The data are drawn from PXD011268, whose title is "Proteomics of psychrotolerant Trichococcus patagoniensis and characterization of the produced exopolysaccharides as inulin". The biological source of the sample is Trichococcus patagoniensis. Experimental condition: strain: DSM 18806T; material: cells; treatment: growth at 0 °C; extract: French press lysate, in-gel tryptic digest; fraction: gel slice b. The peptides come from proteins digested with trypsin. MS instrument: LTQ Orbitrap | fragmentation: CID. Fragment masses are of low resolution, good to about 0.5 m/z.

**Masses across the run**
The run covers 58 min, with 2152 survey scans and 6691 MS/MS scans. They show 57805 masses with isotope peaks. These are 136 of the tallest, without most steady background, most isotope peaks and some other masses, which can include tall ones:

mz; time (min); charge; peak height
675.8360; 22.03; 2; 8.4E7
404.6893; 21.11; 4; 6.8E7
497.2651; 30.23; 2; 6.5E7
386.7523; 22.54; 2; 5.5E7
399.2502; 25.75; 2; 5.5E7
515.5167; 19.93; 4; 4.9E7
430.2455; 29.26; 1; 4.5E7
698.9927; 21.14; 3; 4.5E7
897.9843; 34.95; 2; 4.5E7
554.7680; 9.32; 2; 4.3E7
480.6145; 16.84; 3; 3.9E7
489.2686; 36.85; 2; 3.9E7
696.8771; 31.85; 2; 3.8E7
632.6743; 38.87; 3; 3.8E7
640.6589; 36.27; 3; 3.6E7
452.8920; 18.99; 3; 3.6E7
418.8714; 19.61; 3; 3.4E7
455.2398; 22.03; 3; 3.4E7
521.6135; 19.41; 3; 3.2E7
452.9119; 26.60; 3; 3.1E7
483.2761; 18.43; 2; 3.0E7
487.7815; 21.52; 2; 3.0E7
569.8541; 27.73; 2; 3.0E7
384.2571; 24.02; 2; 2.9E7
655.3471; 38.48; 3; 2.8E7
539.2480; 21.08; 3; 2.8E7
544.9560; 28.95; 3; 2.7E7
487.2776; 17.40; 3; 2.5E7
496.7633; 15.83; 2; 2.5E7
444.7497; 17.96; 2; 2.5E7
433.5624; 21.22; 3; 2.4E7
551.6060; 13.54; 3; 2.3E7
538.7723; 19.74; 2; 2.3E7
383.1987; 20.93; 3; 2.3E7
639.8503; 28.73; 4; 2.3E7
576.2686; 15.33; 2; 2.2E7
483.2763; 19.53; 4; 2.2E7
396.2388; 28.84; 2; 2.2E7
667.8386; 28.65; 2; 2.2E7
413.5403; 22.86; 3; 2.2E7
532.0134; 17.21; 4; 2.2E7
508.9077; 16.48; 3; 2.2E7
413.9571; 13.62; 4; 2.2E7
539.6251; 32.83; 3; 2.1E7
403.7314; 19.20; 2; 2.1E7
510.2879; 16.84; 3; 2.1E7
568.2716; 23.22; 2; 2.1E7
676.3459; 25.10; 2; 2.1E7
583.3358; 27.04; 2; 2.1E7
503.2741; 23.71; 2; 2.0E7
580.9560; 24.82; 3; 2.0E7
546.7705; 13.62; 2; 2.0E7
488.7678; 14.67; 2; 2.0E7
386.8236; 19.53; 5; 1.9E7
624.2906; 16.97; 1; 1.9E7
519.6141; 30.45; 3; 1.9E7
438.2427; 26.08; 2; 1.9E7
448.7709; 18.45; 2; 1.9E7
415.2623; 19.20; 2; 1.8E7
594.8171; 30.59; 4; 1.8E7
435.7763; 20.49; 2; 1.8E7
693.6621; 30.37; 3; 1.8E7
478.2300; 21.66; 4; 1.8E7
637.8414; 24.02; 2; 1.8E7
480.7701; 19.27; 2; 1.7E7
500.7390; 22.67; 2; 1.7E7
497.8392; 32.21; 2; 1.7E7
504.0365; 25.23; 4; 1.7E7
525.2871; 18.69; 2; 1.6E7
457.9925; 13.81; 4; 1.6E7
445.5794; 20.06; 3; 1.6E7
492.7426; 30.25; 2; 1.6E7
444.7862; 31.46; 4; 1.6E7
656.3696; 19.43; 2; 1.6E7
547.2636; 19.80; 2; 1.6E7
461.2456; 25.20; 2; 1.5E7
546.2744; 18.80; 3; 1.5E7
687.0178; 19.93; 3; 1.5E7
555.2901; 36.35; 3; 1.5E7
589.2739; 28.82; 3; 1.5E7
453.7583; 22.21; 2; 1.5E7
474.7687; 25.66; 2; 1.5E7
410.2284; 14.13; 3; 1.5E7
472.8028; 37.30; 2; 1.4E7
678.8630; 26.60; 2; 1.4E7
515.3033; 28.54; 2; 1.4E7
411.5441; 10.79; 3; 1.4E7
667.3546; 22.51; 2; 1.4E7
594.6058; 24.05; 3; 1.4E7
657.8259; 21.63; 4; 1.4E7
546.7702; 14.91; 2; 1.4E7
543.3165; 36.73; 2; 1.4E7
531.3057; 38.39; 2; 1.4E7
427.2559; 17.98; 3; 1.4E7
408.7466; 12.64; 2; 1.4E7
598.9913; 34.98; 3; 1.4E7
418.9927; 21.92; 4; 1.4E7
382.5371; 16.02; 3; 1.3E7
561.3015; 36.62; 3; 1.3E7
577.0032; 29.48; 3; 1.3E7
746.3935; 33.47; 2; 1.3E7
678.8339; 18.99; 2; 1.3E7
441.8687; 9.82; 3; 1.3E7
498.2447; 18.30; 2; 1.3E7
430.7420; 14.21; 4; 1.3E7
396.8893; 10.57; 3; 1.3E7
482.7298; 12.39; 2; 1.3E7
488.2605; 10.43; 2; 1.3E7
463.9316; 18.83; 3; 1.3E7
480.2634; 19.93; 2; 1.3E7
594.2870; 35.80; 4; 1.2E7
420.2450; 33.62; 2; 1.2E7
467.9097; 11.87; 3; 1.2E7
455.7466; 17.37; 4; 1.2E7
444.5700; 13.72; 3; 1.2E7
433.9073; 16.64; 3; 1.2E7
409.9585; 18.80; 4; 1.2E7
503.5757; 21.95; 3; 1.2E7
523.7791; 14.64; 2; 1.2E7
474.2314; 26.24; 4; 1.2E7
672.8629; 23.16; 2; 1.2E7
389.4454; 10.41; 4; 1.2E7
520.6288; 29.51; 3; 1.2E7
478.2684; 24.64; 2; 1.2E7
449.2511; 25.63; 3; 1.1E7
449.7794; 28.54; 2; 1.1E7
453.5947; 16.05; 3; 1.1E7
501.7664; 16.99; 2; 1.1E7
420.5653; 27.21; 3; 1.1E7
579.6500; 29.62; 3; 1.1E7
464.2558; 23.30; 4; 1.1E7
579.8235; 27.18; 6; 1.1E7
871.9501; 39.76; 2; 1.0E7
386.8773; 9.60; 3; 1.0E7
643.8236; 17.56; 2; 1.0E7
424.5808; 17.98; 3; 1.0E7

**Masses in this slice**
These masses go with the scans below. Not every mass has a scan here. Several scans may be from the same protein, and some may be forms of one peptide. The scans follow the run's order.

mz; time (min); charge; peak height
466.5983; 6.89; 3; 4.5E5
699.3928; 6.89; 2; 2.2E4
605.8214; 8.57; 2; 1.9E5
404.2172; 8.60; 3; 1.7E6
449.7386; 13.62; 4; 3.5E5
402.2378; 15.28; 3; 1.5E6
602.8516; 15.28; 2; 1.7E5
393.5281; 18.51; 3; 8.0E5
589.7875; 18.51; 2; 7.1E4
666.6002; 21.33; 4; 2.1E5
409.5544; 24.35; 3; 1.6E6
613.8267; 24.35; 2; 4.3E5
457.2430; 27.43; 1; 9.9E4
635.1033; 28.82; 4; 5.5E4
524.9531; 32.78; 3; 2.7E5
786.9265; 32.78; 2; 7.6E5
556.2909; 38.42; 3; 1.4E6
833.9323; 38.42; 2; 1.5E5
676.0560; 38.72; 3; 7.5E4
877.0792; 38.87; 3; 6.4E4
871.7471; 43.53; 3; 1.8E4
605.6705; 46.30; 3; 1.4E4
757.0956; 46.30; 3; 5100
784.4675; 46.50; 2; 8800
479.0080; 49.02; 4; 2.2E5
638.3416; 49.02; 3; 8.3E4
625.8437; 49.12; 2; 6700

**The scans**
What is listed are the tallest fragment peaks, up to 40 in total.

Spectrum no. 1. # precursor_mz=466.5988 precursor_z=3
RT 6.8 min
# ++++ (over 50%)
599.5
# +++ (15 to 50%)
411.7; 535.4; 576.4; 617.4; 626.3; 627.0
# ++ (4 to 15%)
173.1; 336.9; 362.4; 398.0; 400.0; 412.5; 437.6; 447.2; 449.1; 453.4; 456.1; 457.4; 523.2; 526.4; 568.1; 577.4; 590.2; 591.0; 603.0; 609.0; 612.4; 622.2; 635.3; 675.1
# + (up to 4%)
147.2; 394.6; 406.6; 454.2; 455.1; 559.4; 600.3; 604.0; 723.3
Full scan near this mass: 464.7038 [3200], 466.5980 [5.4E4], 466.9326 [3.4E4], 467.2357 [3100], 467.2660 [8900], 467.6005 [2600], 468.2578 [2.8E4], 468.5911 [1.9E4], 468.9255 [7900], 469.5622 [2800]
Peptide: SLKKEHVENSVK (confidence 99%)
Source protein: DUF4097 and DUF4098 domain-containing protein YvlB (C8U37_106140, A0A2T5IMF2)
Interpreted peaks:
m/z 147.2: y1
m/z 447.2: y4
m/z 576.4: y5
m/z 675.1: y6
m/z 535.4: y9(2+)
m/z 599.5: y10(2+)
m/z 457.4: b4
m/z 723.3: b6
m/z 362.4: b6(2+)
m/z 411.7: b7(2+)
m/z 626.3: b11(2+)
m/z 526.4: y9-H2O(2+)
m/z 617.4: b11-H2O(2+)
m/z 173.1: a2
m/z 577.4: y5 13C

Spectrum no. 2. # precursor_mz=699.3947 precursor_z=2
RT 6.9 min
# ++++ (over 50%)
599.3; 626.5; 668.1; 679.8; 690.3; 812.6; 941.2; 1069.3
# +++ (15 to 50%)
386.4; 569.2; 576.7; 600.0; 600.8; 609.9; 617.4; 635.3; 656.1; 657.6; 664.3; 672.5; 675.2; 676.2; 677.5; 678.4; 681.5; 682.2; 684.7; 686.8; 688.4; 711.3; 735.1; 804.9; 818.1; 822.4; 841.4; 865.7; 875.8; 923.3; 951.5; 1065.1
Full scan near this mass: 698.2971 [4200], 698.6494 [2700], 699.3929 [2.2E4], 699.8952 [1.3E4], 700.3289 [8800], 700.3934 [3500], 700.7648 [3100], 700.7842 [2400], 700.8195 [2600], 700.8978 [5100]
Peptide: SLKKEHVENSVK (confidence 99%)
Source protein: DUF4097 and DUF4098 domain-containing protein YvlB (C8U37_106140, A0A2T5IMF2)
Interpreted peaks:
m/z 675.2: y6
m/z 941.2: y8
m/z 1069.3: y9
m/z 599.3: y10(2+)
m/z 822.4: b7
m/z 951.5: b8
m/z 576.7: b10(2+)
m/z 569.2: b5-NH3
m/z 923.3: y8-H2O or a8
m/z 690.3: prec-H2O(2+)

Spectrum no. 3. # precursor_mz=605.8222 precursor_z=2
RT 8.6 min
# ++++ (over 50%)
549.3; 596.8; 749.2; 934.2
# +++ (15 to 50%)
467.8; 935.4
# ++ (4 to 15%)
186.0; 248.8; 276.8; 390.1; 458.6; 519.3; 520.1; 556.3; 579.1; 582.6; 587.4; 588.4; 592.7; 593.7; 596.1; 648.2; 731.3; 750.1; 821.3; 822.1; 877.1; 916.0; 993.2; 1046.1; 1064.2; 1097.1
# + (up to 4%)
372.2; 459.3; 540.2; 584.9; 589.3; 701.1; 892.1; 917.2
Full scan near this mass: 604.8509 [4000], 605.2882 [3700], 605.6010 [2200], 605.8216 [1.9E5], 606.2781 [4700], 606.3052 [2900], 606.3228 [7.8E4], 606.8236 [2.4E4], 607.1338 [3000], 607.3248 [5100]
Peptide: IYGKTEEATAK (confidence 99%)
Source protein: DUF4097 and DUF4098 domain-containing protein YvlB (C8U37_106140, A0A2T5IMF2)
Interpreted peaks:
m/z 390.1: y4
m/z 519.3: y5
m/z 648.2: y6
m/z 749.2: y7
m/z 877.1: y8
m/z 934.2: y9
m/z 467.8: y9(2+)
m/z 549.3: y10(2+)
m/z 276.8: b2
m/z 821.3: b7
m/z 892.1: b8
m/z 993.2: b9
m/z 1064.2: b10
m/z 372.2: y4-H2O
m/z 731.3: y7-H2O
m/z 248.8: a2
m/z 596.8: prec-H2O(2+)
m/z 750.1: y7 13C
m/z 935.4: y9 13C

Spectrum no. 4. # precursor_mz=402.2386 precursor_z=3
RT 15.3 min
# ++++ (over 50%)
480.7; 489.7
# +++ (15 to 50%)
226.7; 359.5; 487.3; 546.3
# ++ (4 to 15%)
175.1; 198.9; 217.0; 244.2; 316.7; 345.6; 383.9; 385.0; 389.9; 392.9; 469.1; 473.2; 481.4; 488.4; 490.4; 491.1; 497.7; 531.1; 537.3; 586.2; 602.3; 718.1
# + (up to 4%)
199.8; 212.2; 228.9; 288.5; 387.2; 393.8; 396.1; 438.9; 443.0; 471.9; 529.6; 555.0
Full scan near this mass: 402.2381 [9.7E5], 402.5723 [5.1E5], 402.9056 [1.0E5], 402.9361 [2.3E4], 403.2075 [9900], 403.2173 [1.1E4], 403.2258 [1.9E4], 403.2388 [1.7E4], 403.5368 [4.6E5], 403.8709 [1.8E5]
Peptide: LLAKEYPTAAK (confidence 99%)
Source protein: Fructose-1,6-bisphosphatase class 3 (fbp, A0A2T5IN67)
Interpreted peaks:
m/z 487.3: y5
m/z 244.2: y5(2+)
m/z 489.7: y9(2+)
m/z 546.3: y10(2+)
m/z 226.7: b2
m/z 555.0: b5
m/z 718.1: b6
m/z 359.5: b6(2+)
m/z 529.6: b10(2+)
m/z 469.1: y5-H2O
m/z 480.7: y9-H2O(2+)
m/z 198.9: a2
m/z 389.9: y4 or y7(2+)

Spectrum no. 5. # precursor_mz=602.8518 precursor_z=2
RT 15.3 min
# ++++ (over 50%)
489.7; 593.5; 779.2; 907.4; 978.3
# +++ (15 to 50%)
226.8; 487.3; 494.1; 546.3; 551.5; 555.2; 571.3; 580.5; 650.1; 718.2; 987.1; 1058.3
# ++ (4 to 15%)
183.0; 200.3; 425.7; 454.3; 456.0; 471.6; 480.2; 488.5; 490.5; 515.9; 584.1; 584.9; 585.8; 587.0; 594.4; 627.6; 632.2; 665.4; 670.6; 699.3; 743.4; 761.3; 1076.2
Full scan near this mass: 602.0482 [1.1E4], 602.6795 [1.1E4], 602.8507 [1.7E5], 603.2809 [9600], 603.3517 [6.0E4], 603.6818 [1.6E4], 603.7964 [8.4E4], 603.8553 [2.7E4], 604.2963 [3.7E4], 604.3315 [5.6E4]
The same neutral mass as scan 4, at another charge and at about the same time. The peaks in common include scan 4's b2, b5, b6, y5, y9(2+) and y10(2+).
Peptide: LLAKEYPTAAK (confidence 99%)
Source protein: Fructose-1,6-bisphosphatase class 3 (fbp, A0A2T5IN67)
Interpreted peaks:
m/z 487.3: y5
m/z 650.1: y6
m/z 779.2: y7
m/z 907.4: y8
m/z 454.3: y8(2+)
m/z 978.3: y9
m/z 489.7: y9(2+)
m/z 546.3: y10(2+)
m/z 226.8: b2
m/z 555.2: b5
m/z 718.2: b6
m/z 494.1: b9(2+)
m/z 1058.3: b10
m/z 632.2: y6-H2O
m/z 593.5: prec-H2O(2+)

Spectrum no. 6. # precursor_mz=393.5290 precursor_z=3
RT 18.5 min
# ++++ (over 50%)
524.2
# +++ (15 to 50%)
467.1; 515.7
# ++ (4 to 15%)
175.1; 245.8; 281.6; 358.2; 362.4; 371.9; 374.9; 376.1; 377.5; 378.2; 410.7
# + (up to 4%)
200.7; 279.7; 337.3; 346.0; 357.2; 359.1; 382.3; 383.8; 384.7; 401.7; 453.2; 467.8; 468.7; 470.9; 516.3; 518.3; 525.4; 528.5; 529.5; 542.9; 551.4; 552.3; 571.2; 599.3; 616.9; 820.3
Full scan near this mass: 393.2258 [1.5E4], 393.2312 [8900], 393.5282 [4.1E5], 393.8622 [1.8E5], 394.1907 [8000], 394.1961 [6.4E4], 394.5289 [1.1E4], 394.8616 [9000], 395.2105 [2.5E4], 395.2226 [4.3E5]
Peptide: MNLEEMKQR (confidence 99%)
Source protein: Elongation factor 4 (lepA, A0A2T5ILN8)
Interpreted peaks:
m/z 175.1: y1
m/z 281.6: y4(2+)
m/z 346.0: y5(2+)
m/z 820.3: y6
m/z 410.7: y6(2+)
m/z 467.1: y7(2+)
m/z 524.2: y8(2+)
m/z 245.8: b2
m/z 374.9: b6(2+)
m/z 515.7: y8-NH3(2+) or y8-H2O(2+)

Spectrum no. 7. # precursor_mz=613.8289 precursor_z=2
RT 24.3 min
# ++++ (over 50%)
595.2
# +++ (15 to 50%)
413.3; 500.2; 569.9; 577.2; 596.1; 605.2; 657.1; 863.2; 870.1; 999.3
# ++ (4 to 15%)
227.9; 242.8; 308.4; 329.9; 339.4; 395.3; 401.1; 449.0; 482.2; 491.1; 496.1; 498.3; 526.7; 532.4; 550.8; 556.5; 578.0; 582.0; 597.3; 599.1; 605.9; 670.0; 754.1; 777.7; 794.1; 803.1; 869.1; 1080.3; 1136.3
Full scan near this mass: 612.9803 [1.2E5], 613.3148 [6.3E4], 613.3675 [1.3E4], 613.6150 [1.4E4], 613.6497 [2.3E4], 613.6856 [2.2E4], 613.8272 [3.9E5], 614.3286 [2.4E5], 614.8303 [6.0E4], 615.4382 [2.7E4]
Peptide: NIEGKDFYIK (confidence 99%)
Source protein: DUF4097 and DUF4098 domain-containing protein YvlB (C8U37_106140, A0A2T5IMF2)
Interpreted peaks:
m/z 569.9: y4
m/z 870.1: y7
m/z 999.3: y8
m/z 500.2: y8(2+)
m/z 556.5: y9(2+)
m/z 227.9: b2
m/z 657.1: b6
m/z 1080.3: b9
m/z 242.8: y2-NH3
m/z 491.1: y8-H2O(2+)

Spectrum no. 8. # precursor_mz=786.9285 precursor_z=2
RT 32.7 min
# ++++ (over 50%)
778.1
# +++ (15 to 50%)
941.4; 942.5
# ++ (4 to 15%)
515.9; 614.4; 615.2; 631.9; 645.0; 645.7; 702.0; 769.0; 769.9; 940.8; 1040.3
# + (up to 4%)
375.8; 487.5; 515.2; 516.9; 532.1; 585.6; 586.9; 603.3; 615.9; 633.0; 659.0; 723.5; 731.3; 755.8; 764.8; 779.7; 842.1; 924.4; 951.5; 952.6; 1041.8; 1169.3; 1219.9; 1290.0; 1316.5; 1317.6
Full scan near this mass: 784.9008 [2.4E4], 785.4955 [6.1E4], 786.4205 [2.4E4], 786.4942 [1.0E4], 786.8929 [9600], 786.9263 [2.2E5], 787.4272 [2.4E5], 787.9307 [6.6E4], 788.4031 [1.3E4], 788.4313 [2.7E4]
Peptide: QQFEVPIQATIGNK (confidence 99%)
Source protein: Elongation factor 4 (lepA, A0A2T5ILN8)
Interpreted peaks:
m/z 532.1: y5
m/z 603.3: y6
m/z 941.4: y9
m/z 1040.3: y10
m/z 1169.3: y11
m/z 1316.5: y12
m/z 631.9: b5
m/z 924.4: y9-NH3
m/z 515.9: b4-NH3
m/z 615.2: b5-NH3
m/z 375.8: a3
m/z 778.1: prec-H2O(2+)
m/z 516.9: b4-NH3 13C
m/z 633.0: b5 13C
m/z 942.5: y9 13C

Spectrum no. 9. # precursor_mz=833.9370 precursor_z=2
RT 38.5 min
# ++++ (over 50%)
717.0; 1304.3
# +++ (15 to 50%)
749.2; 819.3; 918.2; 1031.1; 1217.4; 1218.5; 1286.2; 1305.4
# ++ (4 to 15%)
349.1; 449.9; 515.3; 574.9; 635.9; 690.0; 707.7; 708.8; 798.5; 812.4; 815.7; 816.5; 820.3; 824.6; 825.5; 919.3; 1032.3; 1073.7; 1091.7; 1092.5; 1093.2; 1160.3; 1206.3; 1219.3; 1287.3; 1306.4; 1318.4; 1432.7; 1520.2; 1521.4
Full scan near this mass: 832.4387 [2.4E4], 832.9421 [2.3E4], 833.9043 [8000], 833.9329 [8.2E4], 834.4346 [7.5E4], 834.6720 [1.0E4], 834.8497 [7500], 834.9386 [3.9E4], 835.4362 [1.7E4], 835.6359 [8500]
Peptide: AYKSGEIVEDLLSDK (confidence 99%)
Source protein: Fructose-1,6-bisphosphatase class 3 (fbp, A0A2T5IN67)
Interpreted peaks:
m/z 574.9: y5
m/z 690.0: y6
m/z 819.3: y7
m/z 918.2: y8
m/z 1031.1: y9
m/z 1160.3: y10
m/z 1217.4: y11
m/z 1304.3: y12
m/z 717.0: y13(2+)
m/z 798.5: y14(2+)
m/z 449.9: b4
m/z 635.9: b6
m/z 749.2: b7
m/z 1092.5: b10
m/z 1318.4: b12
m/z 1286.2: y12-H2O
m/z 707.7: y13-H2O(2+)
m/z 824.6: prec-H2O(2+)
m/z 820.3: y7 13C
m/z 919.3: y8 13C
m/z 1032.3: y9 13C
m/z 1218.5: y11 13C
m/z 1287.3: y12-H2O 13C
m/z 1305.4: y12 13C

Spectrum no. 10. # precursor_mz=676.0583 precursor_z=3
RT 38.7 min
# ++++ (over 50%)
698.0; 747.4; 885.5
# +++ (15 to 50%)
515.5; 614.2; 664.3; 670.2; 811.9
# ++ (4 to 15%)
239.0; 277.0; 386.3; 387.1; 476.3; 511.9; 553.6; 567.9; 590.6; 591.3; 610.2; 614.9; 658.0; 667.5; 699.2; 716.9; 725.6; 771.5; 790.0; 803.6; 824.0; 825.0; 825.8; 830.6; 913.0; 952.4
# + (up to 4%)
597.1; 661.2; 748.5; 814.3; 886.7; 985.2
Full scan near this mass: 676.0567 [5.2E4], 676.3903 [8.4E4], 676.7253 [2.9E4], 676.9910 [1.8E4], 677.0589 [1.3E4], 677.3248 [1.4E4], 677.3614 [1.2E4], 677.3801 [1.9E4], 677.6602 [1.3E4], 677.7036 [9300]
Peptide: QQFEVPIQATIGNKILAR (confidence 90%)
Source protein: Elongation factor 4 (lepA, A0A2T5ILN8)
Interpreted peaks:
m/z 771.5: y7
m/z 698.0: y13(2+)
m/z 747.4: y14(2+)
m/z 811.9: y15(2+)
m/z 885.5: y16(2+)
m/z 614.2: b5-H2O
m/z 952.4: b8-H2O
m/z 670.2: prec-H2O(3+)

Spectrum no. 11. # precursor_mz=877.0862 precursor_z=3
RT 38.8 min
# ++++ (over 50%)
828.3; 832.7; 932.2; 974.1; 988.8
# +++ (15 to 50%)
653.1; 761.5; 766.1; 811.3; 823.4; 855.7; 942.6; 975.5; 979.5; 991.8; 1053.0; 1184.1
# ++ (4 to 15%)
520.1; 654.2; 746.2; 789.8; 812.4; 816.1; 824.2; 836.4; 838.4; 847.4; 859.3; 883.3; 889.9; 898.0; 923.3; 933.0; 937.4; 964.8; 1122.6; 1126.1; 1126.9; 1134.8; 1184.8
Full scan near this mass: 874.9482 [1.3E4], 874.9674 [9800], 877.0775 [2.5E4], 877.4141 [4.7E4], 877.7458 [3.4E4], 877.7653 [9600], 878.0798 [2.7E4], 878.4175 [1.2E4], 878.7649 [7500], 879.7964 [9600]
Peptide: MKQVGSVEVPQEAFM[Dioxidation]AVLKM[Oxidation]DED (confidence 35%)
Source protein: Elongation factor 4 (lepA, A0A2T5ILN8), if the peptide is right
Interpreted peaks:
m/z 653.1: y5
m/z 836.4: y14(2+)
m/z 859.3: b8
m/z 883.3: b16(2+)
m/z 932.2: b17(2+)
m/z 988.8: b18(2+)
m/z 1053.0: b19(2+)
m/z 1126.9: b20(2+)
m/z 1184.1: b21(2+)
m/z 789.8: b21(3+)
m/z 832.7: b22(3+)
m/z 838.4: b15-H2O(2+)
m/z 923.3: b17-H2O(2+)
m/z 766.1: y6 or b14(2+)
m/z 847.4: b15(2+) or y7-H2O
m/z 654.2: y5 13C

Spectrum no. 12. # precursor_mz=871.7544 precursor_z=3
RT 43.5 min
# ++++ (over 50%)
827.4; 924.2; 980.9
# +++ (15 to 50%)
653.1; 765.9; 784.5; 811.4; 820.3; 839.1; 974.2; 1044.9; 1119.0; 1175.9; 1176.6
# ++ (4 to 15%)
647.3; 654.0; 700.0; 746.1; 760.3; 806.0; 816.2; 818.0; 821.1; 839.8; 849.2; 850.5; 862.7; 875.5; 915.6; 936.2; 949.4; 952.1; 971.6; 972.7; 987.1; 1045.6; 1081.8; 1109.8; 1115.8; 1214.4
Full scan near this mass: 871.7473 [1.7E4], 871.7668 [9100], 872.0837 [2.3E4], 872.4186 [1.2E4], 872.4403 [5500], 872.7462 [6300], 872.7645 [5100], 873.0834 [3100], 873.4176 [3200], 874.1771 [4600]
Peptide: M[Oxidation]KQVGSVEVPQEAFMAVLKM[Oxidation]DED (confidence 98%)
Source protein: Elongation factor 4 (lepA, A0A2T5ILN8)
Interpreted peaks:
m/z 653.1: y5
m/z 765.9: y6
m/z 936.2: y8
m/z 1214.4: y10
m/z 820.3: y14(2+)
m/z 746.1: b7
m/z 974.2: b9
m/z 700.0: b13(2+)
m/z 839.1: b15(2+)
m/z 924.2: b17(2+)
m/z 980.9: b18(2+)
m/z 1044.9: b19(2+)
m/z 1175.9: b21(2+)
m/z 784.5: b21(3+)
m/z 827.4: b22(3+)
m/z 654.0: y5 13C

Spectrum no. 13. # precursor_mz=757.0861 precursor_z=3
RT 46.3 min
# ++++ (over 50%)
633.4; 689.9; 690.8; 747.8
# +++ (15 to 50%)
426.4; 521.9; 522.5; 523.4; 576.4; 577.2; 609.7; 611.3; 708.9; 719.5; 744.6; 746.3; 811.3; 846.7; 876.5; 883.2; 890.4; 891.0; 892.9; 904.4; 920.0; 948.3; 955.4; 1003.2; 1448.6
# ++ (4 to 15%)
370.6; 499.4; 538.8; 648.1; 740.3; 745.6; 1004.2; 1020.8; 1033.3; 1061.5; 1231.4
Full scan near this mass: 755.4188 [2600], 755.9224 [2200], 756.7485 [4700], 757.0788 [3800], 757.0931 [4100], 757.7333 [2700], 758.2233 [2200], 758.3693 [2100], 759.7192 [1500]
Peptide: AGVKKAEHTDDIIELMGTVLK selected as M+1 (confidence 99%)
Source protein: DhaL domain-containing protein (C8U37_12628, A0A2T5IAE7)
Interpreted peaks:
m/z 648.1: y6
m/z 890.4: y8
m/z 1231.4: y11
m/z 892.9: y16(2+)
m/z 1020.8: y18(2+)
m/z 577.2: b11(2+)
m/z 633.4: b12(2+)
m/z 689.9: b13(2+)
m/z 811.3: b15(2+)
m/z 876.5: b16(2+)
m/z 955.4: b18(2+)
m/z 904.4: b9-H2O
m/z 1061.5: b20(2+) or y19-H2O(2+)

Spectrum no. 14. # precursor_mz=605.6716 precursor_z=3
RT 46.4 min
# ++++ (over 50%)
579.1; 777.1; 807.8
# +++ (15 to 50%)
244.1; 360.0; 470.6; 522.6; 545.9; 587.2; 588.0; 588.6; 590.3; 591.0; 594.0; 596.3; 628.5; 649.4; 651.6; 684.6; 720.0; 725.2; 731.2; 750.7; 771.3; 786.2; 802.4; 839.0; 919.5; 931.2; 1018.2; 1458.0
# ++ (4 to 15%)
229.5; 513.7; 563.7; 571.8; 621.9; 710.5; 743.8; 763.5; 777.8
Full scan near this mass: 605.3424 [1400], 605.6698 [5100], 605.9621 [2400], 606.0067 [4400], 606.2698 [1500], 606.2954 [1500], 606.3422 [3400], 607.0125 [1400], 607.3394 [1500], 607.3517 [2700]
Peptide: TVTEIINLEAIM[Oxidation]NLPK (confidence 90%)
Source protein: Fructose-1,6-bisphosphatase class 3 (fbp, A0A2T5IN67)
Interpreted peaks:
m/z 244.1: y2
m/z 731.2: y6
m/z 802.4: y7
m/z 931.2: y8
m/z 522.6: y9(2+)
m/z 807.8: y14(2+)
m/z 771.3: b7
m/z 786.2: b14(2+)
m/z 513.7: y9-H2O(2+)
m/z 590.3: b11-H2O(2+)

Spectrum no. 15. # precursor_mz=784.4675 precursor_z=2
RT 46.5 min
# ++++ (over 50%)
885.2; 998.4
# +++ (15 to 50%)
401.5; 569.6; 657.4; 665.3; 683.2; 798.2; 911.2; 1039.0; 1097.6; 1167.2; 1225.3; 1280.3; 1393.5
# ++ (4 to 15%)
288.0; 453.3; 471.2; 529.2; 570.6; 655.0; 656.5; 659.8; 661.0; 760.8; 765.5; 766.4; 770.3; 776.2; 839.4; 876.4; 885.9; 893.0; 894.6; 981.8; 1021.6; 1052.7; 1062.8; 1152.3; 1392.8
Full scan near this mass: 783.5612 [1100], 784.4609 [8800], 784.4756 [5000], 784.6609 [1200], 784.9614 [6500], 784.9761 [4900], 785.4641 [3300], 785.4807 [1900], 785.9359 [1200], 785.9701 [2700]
Peptide: LTQQVIDLQQLLR (confidence 99%)
Source protein: Fructose-1,6-bisphosphatase class 3 (fbp, A0A2T5IN67)
Interpreted peaks:
m/z 288.0: y2
m/z 529.2: y4
m/z 657.4: y5
m/z 770.3: y6
m/z 885.2: y7
m/z 998.4: y8
m/z 1097.6: y9
m/z 1225.3: y10
m/z 471.2: b4
m/z 683.2: b6
m/z 798.2: b7
m/z 911.2: b8
m/z 1167.2: b10
m/z 1280.3: b11
m/z 1393.5: b12
m/z 665.3: b6-H2O
m/z 655.0: a6

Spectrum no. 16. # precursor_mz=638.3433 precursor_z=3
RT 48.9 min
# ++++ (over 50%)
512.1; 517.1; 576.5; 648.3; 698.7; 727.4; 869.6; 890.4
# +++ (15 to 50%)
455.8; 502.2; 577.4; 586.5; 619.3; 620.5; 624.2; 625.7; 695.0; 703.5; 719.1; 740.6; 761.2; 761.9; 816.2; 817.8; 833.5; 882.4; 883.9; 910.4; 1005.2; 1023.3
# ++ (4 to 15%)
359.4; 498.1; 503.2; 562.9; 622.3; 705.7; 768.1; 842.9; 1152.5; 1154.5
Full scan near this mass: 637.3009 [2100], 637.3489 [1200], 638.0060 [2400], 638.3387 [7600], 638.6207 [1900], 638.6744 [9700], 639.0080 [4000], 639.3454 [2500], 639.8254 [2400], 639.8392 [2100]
Peptide: KAEHTDDIIELMGTVLK (confidence 99%)
Source protein: DhaL domain-containing protein (C8U37_12628, A0A2T5IAE7)
Interpreted peaks:
m/z 359.4: y3
m/z 517.1: y5
m/z 648.3: y6
m/z 761.2: y7
m/z 890.4: y8
m/z 502.2: y9(2+)
m/z 910.4: b8
m/z 455.8: b8(2+)
m/z 1023.3: b9
m/z 512.1: b9(2+)
m/z 1152.5: b10
m/z 698.7: b12(2+)
m/z 727.4: b13(2+)
m/z 883.9: b16(2+)

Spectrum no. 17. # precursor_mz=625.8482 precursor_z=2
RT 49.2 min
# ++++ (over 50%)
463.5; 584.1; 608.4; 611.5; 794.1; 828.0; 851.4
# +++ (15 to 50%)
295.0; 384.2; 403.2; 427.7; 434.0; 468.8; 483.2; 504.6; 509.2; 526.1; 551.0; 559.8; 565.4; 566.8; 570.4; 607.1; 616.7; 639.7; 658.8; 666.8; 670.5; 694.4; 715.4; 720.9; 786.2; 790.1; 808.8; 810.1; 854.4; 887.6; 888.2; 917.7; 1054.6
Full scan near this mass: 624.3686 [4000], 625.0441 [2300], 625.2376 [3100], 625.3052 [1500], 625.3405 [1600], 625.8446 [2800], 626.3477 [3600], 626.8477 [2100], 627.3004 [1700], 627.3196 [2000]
Peptide: no peptide assigned

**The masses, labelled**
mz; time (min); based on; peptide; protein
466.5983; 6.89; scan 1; SLKKEHVENSVK; DUF4097 and DUF4098 domain-containing protein YvlB (A0A2T5IMF2)
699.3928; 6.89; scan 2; SLKKEHVENSVK; DUF4097 and DUF4098 domain-containing protein YvlB (A0A2T5IMF2)
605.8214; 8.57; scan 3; IYGKTEEATAK; DUF4097 and DUF4098 domain-containing protein YvlB (A0A2T5IMF2)
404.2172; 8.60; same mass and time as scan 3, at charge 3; IYGKTEEATAK; DUF4097 and DUF4098 domain-containing protein YvlB (A0A2T5IMF2)
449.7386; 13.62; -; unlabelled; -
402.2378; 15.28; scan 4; LLAKEYPTAAK; fbp
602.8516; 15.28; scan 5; LLAKEYPTAAK; fbp
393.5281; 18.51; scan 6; MNLEEMKQR; lepA
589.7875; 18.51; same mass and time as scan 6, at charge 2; MNLEEMKQR; lepA
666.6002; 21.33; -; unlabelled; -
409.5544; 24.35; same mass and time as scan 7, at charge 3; NIEGKDFYIK; DUF4097 and DUF4098 domain-containing protein YvlB (A0A2T5IMF2)
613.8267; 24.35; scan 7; NIEGKDFYIK; DUF4097 and DUF4098 domain-containing protein YvlB (A0A2T5IMF2)
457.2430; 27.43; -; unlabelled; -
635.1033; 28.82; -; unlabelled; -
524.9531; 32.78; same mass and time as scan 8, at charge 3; QQFEVPIQATIGNK; lepA
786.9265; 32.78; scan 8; QQFEVPIQATIGNK; lepA
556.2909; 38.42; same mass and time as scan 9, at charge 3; AYKSGEIVEDLLSDK; fbp
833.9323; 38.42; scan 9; AYKSGEIVEDLLSDK; fbp
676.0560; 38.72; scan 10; QQFEVPIQATIGNKILAR; lepA
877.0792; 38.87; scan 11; MKQVGSVEVPQEAFM[Dioxidation]AVLKM[Oxidation]DED (only a guess); lepA, if the peptide is right
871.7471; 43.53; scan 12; M[Oxidation]KQVGSVEVPQEAFMAVLKM[Oxidation]DED; lepA
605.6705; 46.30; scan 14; TVTEIINLEAIM[Oxidation]NLPK; fbp
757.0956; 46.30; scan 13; AGVKKAEHTDDIIELMGTVLK selected as M+1; DhaL domain-containing protein (A0A2T5IAE7)
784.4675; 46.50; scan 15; LTQQVIDLQQLLR; fbp
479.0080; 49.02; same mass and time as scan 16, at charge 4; KAEHTDDIIELMGTVLK; DhaL domain-containing protein (A0A2T5IAE7)
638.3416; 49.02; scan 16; KAEHTDDIIELMGTVLK; DhaL domain-containing protein (A0A2T5IAE7)
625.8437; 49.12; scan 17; unlabelled; -

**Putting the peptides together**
- Scans 1, 2, 3 and 7: 3 peptides of DUF4097 and DUF4098 domain-containing protein YvlB (C8U37_106140, A0A2T5IMF2). These scans cover residues 162-173, 278-288 and 342-351 of its 503 residues.
- Scans 4, 5, 9, 14 and 15: 4 peptides of Fructose-1,6-bisphosphatase class 3 (fbp, A0A2T5IN67). These scans cover residues 10-36 and 634-661 of its 661 residues.
- Scans 6, 8, 10 and 12: 4 peptides of Elongation factor 4 (lepA, A0A2T5ILN8). These scans cover residues 1-9, 532-549 and 585-607 of its 607 residues. Scan 11 may belong here too.
- Scans 13 and 16: 2 peptides of DhaL domain-containing protein (C8U37_12628, A0A2T5IAE7). These scans cover residues 143-163 of its 556 residues.